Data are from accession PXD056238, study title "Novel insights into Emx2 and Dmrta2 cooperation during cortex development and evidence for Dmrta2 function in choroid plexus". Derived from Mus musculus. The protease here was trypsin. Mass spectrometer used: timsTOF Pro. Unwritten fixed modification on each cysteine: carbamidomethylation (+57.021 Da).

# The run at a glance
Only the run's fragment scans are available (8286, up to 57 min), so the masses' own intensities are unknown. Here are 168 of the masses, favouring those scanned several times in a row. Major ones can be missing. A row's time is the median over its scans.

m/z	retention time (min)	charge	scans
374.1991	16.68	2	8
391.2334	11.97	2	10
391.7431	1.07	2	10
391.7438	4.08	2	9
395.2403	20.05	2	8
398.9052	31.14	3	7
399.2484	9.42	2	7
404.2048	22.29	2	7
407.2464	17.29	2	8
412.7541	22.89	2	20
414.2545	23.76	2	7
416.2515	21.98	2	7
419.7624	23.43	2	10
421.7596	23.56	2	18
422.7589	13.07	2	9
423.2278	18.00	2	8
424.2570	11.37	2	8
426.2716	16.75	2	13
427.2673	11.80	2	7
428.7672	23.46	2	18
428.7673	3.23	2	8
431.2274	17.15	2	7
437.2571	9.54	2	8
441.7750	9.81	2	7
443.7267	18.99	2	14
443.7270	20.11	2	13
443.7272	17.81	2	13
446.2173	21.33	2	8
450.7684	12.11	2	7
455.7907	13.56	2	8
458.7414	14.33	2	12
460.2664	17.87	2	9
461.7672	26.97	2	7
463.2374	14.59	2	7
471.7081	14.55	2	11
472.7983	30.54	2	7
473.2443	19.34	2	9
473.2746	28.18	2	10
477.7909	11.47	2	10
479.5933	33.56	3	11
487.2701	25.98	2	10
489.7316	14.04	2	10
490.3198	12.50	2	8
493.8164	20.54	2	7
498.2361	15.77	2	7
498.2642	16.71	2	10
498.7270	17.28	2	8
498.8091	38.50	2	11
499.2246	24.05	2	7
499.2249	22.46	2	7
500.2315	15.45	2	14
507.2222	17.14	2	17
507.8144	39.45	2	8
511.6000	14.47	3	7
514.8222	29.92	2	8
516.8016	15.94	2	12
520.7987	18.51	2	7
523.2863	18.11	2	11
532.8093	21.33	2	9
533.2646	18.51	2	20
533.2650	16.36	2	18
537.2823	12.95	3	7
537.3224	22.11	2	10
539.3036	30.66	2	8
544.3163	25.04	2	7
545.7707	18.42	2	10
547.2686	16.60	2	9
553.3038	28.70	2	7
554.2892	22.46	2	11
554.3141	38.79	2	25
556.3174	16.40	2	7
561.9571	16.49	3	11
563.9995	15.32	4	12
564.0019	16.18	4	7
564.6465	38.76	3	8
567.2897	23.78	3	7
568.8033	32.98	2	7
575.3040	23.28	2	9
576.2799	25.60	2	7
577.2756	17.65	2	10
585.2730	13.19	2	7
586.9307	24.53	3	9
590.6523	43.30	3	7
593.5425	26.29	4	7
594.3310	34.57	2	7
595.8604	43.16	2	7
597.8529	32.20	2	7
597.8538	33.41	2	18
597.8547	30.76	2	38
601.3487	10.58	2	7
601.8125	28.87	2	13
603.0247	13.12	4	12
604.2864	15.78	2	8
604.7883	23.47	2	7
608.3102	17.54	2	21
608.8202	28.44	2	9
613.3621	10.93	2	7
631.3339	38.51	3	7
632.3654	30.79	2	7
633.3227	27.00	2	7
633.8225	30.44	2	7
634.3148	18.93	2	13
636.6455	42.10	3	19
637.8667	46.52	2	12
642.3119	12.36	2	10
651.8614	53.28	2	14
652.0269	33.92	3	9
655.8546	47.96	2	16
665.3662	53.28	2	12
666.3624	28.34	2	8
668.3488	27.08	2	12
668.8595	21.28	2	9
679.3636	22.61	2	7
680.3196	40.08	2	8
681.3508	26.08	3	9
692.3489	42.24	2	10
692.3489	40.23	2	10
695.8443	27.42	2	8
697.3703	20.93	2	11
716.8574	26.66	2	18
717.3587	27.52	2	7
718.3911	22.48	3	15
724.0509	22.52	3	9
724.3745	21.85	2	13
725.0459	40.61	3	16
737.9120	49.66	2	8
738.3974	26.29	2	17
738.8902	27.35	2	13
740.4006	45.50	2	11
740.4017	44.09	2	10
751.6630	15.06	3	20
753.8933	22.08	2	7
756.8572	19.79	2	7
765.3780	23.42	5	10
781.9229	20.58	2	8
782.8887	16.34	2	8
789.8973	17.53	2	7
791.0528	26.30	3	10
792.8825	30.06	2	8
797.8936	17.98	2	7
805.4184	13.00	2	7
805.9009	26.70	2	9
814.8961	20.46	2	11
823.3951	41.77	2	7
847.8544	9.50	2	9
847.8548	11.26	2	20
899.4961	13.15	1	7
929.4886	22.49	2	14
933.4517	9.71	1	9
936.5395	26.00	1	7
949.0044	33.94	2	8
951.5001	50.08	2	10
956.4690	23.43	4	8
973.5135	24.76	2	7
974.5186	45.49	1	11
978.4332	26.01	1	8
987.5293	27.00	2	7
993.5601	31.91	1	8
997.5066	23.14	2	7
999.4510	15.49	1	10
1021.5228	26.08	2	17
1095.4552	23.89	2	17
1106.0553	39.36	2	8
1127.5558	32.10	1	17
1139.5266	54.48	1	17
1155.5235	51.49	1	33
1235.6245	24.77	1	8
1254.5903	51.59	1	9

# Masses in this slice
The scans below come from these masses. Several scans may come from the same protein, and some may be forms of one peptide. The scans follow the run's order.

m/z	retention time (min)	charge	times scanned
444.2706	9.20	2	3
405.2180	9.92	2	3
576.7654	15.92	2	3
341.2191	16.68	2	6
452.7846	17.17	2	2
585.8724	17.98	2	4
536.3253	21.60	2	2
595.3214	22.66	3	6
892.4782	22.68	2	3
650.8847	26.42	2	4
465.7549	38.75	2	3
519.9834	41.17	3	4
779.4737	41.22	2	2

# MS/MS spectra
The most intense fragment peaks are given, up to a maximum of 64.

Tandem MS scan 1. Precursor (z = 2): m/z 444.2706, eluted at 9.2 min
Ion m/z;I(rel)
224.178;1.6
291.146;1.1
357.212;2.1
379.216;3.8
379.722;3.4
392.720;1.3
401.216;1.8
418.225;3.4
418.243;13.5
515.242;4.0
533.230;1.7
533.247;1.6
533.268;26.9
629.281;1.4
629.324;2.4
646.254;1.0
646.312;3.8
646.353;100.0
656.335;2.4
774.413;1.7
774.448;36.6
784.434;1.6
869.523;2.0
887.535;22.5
Best hit: LKLDKDR
How sure: confident
Not ruled out: n/a
Source protein: Large ribosomal subunit protein uL24 (Rpl26, P61255)
Matched peaks: 224.178 is b2-H2O | 357.212 is b6++ | 379.216 is y6-NH3++ | 401.216 is y3-NH3 | 418.243 is y3 | 533.268 is y4 | 629.324 is y5-NH3 | 646.353 is y5 | 774.448 is y6 | 887.535 is prec

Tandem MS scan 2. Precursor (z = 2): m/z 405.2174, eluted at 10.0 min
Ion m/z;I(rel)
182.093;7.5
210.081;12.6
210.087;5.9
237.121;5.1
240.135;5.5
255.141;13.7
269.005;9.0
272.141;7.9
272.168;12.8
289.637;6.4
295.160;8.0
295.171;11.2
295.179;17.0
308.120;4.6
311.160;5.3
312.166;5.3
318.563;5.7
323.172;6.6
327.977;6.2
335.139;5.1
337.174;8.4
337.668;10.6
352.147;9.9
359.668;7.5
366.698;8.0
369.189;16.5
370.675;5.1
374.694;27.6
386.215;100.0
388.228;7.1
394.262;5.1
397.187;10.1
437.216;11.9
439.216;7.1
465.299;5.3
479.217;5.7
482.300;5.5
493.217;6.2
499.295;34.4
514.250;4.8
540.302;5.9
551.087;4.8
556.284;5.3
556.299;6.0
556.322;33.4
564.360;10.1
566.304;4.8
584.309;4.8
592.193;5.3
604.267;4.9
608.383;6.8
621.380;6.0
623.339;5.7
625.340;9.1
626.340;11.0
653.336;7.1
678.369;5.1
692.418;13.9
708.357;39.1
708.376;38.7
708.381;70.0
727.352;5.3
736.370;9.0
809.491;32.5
Best hit: TPTTHPR
How sure: likely
Not ruled out: n/a
Source protein: Muscular LMNA-interacting protein (Mlip, Q5FW52), if the peptide is right
Matched peaks: 255.141 is y2-NH3 | 272.168 is y2 | 708.381 is y6

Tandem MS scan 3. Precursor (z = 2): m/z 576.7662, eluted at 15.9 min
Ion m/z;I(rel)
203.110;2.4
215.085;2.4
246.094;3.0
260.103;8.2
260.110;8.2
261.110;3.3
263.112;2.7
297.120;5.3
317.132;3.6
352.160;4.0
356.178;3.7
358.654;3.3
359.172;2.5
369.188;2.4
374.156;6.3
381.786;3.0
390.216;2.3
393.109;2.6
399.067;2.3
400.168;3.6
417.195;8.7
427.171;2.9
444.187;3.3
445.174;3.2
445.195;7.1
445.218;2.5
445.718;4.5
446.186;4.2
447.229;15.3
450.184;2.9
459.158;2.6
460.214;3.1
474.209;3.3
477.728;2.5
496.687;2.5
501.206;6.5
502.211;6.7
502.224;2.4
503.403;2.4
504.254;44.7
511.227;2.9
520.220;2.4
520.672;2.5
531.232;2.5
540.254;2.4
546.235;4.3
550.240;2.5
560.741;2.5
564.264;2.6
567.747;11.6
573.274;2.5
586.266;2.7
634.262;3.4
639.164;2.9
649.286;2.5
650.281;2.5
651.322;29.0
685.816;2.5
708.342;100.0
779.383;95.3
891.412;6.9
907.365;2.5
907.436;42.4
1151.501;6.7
Best hit: GGMQAGFGGQSR
How sure: confident
Not ruled out: n/a
Source protein: Scaffold attachment factor B1 (Safb, D3YXK2)
Matched peaks: 246.094 is b3 | 260.110 is internal MQ | 317.132 is internal GMQ | 374.156 is b4 | 390.216 is y3 | 417.195 is a5 | 427.171 is b5-H2O | 445.195 is b5 | 445.218 is y9-H2O++ | 445.718 is y9-NH3++ | 447.229 is y4 | 502.211 is b6 | 504.254 is y5 | 511.227 is y10-NH3++ | 649.286 is b7 | 651.322 is y6 | 708.342 is y7 | 779.383 is y8 | 907.436 is y9

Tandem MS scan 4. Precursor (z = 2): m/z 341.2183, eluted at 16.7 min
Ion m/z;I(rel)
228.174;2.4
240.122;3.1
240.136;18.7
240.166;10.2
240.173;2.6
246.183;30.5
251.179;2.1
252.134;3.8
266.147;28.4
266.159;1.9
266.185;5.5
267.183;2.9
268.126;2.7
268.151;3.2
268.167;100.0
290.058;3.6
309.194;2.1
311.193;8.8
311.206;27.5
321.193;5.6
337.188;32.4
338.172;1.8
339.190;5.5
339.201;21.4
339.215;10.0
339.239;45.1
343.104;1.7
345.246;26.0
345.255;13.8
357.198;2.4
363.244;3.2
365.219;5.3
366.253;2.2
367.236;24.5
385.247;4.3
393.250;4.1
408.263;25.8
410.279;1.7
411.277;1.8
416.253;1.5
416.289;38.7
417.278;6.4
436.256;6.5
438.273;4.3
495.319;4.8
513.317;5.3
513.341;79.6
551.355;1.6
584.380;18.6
Best hit: APPAVVK
How sure: likely
Not ruled out: n/a
Source protein: Titin (Ttn, A2ASS6), if the peptide is right
Matched peaks: 246.183 is y2 | 266.147 is b3 | 268.167 is internal PAV | 309.194 is a4 | 337.188 is b4 | 345.246 is y3 | 365.219 is internal PPAV | 367.236 is internal PAVV | 408.263 is a5 | 416.289 is y4 | 436.256 is b5 | 513.341 is y5

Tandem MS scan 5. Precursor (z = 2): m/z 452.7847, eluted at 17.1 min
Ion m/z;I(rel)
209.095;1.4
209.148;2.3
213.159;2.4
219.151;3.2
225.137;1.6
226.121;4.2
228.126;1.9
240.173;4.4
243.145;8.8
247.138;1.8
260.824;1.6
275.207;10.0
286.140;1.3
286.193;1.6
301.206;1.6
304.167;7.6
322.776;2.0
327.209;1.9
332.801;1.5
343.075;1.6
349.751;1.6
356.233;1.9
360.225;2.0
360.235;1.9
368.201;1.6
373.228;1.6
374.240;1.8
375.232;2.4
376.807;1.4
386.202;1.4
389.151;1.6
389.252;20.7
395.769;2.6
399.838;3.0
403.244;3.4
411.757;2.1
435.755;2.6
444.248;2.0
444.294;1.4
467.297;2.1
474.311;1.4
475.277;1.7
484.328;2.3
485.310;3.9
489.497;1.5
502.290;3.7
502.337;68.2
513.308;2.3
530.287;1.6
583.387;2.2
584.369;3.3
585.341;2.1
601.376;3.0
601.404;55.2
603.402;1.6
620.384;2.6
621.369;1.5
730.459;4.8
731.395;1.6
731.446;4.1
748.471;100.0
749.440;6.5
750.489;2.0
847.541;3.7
Best hit: GVFVLNKK
How sure: confident
Not ruled out: n/a
Source protein: Complement C3 (C3, P01027)
Matched peaks: 213.159 is internal VL | 243.145 is internal NK | 275.207 is y2 | 301.206 is y5++ | 304.167 is b3 | 356.233 is internal LNK | 389.252 is y3 | 484.328 is y4-H2O | 485.310 is y4-NH3 | 502.337 is y4 | 601.404 is y5 | 731.446 is y6-NH3 | 748.471 is y6 | 847.541 is y7

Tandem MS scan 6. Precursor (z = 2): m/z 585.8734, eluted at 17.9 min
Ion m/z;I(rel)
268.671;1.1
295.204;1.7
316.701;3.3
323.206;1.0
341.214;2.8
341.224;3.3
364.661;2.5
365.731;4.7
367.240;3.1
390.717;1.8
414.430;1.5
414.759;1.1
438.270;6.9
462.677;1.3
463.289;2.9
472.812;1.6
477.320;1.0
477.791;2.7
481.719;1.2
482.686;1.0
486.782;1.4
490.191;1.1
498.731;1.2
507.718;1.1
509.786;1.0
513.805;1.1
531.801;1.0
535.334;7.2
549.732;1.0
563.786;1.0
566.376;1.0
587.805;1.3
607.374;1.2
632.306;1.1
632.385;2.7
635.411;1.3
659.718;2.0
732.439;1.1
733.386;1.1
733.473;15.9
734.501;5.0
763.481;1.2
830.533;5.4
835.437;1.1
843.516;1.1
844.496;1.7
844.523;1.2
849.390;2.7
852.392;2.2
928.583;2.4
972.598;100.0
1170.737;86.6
Best hit: VVPLRPAPPPK
How sure: probable
Not ruled out: n/a
Source protein: Cell surface hyaluronidase (Cemip2, Q5FWI3)
Matched peaks: 323.206 is b6-NH3++ | 341.214 is y3 | 367.240 is b7++ | 438.270 is y4 | 535.334 is internal PLRPA | 632.385 is internal PLRPAP | 733.473 is b7 | 830.533 is b8 | 972.598 is y9 | 1170.737 is prec

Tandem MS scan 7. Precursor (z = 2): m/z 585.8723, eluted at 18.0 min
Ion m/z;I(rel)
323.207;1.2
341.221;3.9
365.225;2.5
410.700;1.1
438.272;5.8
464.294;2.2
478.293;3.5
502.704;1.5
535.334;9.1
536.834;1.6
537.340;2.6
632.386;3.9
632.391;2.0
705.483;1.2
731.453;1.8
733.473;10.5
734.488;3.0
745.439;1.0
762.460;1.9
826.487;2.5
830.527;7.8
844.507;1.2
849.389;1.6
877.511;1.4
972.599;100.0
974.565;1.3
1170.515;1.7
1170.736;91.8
Same precursor as scan 6 and at about the same time. Shared peaks include scan 6's b7, b8, y3, y4 and y9.
Best hit: VVPLRPAPPPK
How sure: confident
Not ruled out: n/a
Source protein: Cell surface hyaluronidase (Cemip2, Q5FWI3)
Matched peaks: 323.207 is b6-NH3++ | 341.221 is y3 | 438.272 is y4 | 464.294 is b9++ | 478.293 is y9-NH3++ | 535.334 is internal PLRPA | 632.391 is internal PLRPAP | 705.483 is a7 | 733.473 is b7 | 745.439 is y7-NH3 | 762.460 is y7 | 830.527 is b8 | 972.599 is y9 | 1170.736 is prec

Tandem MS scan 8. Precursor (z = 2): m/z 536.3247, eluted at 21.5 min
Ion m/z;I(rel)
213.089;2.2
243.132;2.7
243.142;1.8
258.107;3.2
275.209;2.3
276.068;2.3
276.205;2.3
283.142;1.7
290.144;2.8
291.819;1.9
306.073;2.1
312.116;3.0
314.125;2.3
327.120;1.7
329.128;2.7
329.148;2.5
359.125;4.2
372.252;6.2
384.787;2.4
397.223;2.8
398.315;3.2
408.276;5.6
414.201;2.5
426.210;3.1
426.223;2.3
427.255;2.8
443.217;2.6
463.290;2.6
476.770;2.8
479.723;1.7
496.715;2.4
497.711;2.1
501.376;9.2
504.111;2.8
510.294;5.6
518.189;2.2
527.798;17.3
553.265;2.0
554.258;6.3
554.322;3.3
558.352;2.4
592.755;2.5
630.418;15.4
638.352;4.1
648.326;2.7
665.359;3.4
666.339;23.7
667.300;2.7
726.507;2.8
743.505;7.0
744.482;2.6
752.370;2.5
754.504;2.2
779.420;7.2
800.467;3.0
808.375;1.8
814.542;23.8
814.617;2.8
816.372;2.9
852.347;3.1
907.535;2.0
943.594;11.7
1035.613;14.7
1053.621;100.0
Best hit: QEALELIKK
How sure: confident
Not ruled out: n/a
Source protein: Complement C3 (C3, P01027)
Matched peaks: 258.107 is b2 | 275.209 is y2 | 312.116 is b3-NH3 | 329.148 is b3 | 372.252 is y6++ | 427.255 is internal ALEL | 443.217 is internal EALE | 463.290 is y8-H2O++ | 501.376 is y4 | 553.265 is b5-H2O | 630.418 is y5 | 666.339 is b6-H2O | 743.505 is y6 | 779.420 is b7-H2O | 814.542 is y7 | 907.535 is b8-H2O | 943.594 is y8

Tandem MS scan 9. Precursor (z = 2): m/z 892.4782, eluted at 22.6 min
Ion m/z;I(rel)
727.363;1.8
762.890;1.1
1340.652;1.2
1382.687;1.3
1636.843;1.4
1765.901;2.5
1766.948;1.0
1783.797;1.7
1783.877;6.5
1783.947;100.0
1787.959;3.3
Best hit: LAQQMENRPSVQAALK
How sure: possible
Not ruled out: n/a
Source protein: Chromatin target of PRMT1 protein (Chtop, Q9CY57), if the peptide is right
Matched peaks: 727.363 is b13++ | 762.890 is b14++ | 1382.687 is b12 | 1783.947 is prec

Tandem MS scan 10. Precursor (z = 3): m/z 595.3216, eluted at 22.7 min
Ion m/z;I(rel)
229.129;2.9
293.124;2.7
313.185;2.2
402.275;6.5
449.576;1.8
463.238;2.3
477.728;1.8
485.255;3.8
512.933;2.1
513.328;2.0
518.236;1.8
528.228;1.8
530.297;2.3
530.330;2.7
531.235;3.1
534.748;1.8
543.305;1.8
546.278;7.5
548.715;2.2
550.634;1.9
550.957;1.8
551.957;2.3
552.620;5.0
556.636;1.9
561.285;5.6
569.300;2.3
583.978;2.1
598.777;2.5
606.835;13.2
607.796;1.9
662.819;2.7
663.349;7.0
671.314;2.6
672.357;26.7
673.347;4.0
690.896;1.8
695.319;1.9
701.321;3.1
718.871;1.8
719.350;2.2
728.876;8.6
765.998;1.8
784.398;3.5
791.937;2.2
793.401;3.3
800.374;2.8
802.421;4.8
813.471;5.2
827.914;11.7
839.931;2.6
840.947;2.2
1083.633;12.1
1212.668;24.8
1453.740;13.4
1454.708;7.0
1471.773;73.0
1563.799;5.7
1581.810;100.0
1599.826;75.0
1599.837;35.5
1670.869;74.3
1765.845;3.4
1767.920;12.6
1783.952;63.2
Best hit: LAQQMENRPSVQAALK
How sure: confident
Not ruled out: n/a
Source protein: Chromatin target of PRMT1 protein (Chtop, Q9CY57)
Matched peaks: 313.185 is b3 | 402.275 is y4 | 477.728 is b8-NH3++ | 530.330 is y5 | 531.235 is internal MENR | 606.835 is y11++ | 663.349 is y12-H2O++ | 672.357 is y12++ | 701.321 is b6 | 813.471 is y8 | 1083.633 is y10 | 1212.668 is y11 | 1453.740 is b13 | 1471.773 is y13 | 1581.810 is y14-H2O | 1599.826 is y14 | 1670.869 is y15 | 1783.952 is prec

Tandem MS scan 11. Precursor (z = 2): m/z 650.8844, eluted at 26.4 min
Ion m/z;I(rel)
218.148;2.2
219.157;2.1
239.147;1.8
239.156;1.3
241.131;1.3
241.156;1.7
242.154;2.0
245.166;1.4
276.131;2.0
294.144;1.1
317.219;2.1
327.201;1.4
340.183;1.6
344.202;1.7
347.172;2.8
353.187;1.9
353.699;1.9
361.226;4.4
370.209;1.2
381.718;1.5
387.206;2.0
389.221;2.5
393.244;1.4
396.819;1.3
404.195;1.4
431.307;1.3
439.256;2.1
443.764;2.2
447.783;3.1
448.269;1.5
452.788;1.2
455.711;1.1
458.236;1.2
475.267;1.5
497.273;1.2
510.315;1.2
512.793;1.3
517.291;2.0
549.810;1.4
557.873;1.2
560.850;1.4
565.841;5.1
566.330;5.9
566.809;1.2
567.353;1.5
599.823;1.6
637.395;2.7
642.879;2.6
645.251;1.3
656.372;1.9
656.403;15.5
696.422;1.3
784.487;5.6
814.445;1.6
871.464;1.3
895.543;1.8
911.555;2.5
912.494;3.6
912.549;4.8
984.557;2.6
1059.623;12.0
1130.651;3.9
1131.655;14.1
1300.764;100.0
Best hit: GIAFQKPEIVAK
How sure: confident
Not ruled out: n/a
Source protein: Laminin subunit alpha-2 (Lama2, Q60675)
Matched peaks: 218.148 is y2 | 242.154 is b3 | 317.219 is y3 | 347.172 is internal AFQ | 361.226 is a4 | 389.221 is b4 | 439.256 is internal PEIV | 447.783 is y8-H2O++ | 448.269 is y8-NH3++ | 475.267 is internal AFQK | 565.841 is y10++ | 656.403 is y6 | 784.487 is y7 | 871.464 is b8 | 912.549 is y8 | 984.557 is b9 | 1059.623 is y9 | 1130.651 is y10 | 1300.764 is prec

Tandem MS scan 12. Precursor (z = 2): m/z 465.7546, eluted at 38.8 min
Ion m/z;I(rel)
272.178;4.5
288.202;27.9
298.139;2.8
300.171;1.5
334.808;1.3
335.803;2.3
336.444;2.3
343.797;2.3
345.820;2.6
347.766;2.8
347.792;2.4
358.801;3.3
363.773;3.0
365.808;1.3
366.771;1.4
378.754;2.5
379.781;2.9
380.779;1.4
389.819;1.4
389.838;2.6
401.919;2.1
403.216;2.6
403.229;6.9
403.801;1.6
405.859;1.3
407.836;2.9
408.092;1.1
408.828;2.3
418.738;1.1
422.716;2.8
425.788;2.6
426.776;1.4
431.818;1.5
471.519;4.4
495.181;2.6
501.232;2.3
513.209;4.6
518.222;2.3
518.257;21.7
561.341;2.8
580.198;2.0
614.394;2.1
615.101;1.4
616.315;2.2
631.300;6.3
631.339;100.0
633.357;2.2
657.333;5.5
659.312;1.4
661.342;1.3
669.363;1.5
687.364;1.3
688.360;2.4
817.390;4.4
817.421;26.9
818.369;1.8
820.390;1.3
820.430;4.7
Best hit: LWEDIVR
How sure: possible
Not ruled out: n/a
Source protein: E3 ubiquitin-protein ligase RNF26 (Rnf26, Q8BUH7), if the peptide is right
Matched peaks: 272.178 is a2 | 300.171 is b2 | 631.339 is y5 | 657.333 is b5 | 817.421 is y6

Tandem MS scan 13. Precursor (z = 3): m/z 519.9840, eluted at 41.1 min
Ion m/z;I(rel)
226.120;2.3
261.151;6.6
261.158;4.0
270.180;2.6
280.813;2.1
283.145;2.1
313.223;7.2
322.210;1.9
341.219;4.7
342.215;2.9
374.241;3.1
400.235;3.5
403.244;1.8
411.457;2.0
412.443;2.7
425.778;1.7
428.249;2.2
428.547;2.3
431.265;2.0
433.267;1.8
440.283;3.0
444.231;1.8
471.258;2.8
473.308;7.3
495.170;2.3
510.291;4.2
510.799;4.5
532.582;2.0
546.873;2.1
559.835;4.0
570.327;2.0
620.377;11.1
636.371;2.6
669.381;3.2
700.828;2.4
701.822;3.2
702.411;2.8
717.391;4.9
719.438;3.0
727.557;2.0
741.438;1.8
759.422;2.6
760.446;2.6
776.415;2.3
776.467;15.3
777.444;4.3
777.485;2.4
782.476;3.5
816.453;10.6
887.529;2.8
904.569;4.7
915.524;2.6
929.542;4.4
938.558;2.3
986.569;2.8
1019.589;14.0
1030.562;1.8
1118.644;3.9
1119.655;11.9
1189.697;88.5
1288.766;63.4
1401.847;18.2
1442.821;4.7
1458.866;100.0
Best hit: VGLVAVDKGVFVLNK
How sure: confident
Not ruled out: n/a
Source protein: Complement C3 (C3, P01027)
Matched peaks: 261.158 is y2 | 270.180 is b3 | 341.219 is internal GLVA | 374.241 is y3 | 440.283 is b5 | 473.308 is y4 | 510.291 is y9++ | 559.835 is y10++ | 620.377 is y5 | 636.371 is b7-H2O | 702.411 is y6-NH3 | 719.438 is y6 | 776.467 is y7 | 782.476 is b8 | 887.529 is y8-NH3 | 904.569 is y8 | 938.558 is b10 | 1019.589 is y9 | 1118.644 is y10 | 1189.697 is y11 | 1288.766 is y12 | 1401.847 is y13 | 1458.866 is y14

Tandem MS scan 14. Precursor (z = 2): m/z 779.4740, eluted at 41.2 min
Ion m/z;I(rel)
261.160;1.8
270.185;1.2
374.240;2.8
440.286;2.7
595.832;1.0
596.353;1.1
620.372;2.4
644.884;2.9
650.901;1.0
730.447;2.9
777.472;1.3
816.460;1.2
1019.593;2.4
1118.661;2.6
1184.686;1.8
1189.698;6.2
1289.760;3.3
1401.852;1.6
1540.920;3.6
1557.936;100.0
The same neutral mass as scan 13, at another charge and at about the same time. Recurring here: scan 13's b5, y2, y3, y5, y9, y10, y11 and y13.
Best hit: VGLVAVDKGVFVLNK
How sure: confident
Not ruled out: n/a
Source protein: Complement C3 (C3, P01027)
Matched peaks: 261.160 is y2 | 270.185 is b3 | 374.240 is y3 | 440.286 is b5 | 620.372 is y5 | 644.884 is y12++ | 1019.593 is y9 | 1118.661 is y10 | 1184.686 is b12 | 1189.698 is y11 | 1401.852 is y13 | 1557.936 is prec

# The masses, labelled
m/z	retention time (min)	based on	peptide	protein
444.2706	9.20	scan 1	LKLDKDR	Rpl26
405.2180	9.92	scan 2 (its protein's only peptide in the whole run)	TPTTHPR (uncertain)	Mlip, if the peptide is right (rests on one peptide)
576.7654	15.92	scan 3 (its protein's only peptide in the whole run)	GGMQAGFGGQSR	Safb (rests on one peptide)
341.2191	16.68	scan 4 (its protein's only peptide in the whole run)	APPAVVK (uncertain)	Ttn, if the peptide is right (rests on one peptide)
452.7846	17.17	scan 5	GVFVLNKK	C3
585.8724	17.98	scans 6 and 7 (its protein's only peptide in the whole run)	VVPLRPAPPPK	Cemip2 (rests on one peptide)
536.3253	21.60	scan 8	QEALELIKK	C3
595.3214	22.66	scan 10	LAQQMENRPSVQAALK	Chtop
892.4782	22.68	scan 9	LAQQMENRPSVQAALK (uncertain)	Chtop, if the peptide is right
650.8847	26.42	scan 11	GIAFQKPEIVAK	Lama2
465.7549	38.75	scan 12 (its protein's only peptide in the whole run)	LWEDIVR (uncertain)	Rnf26, if the peptide is right (rests on one peptide)
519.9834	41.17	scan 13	VGLVAVDKGVFVLNK	C3
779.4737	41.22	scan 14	VGLVAVDKGVFVLNK	C3

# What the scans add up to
- Scans 5, 8, 13 and 14: 3 peptides of Complement C3 (C3, P01027). These scans cover residues 592-607 and 1043-1051 of its 1663 residues.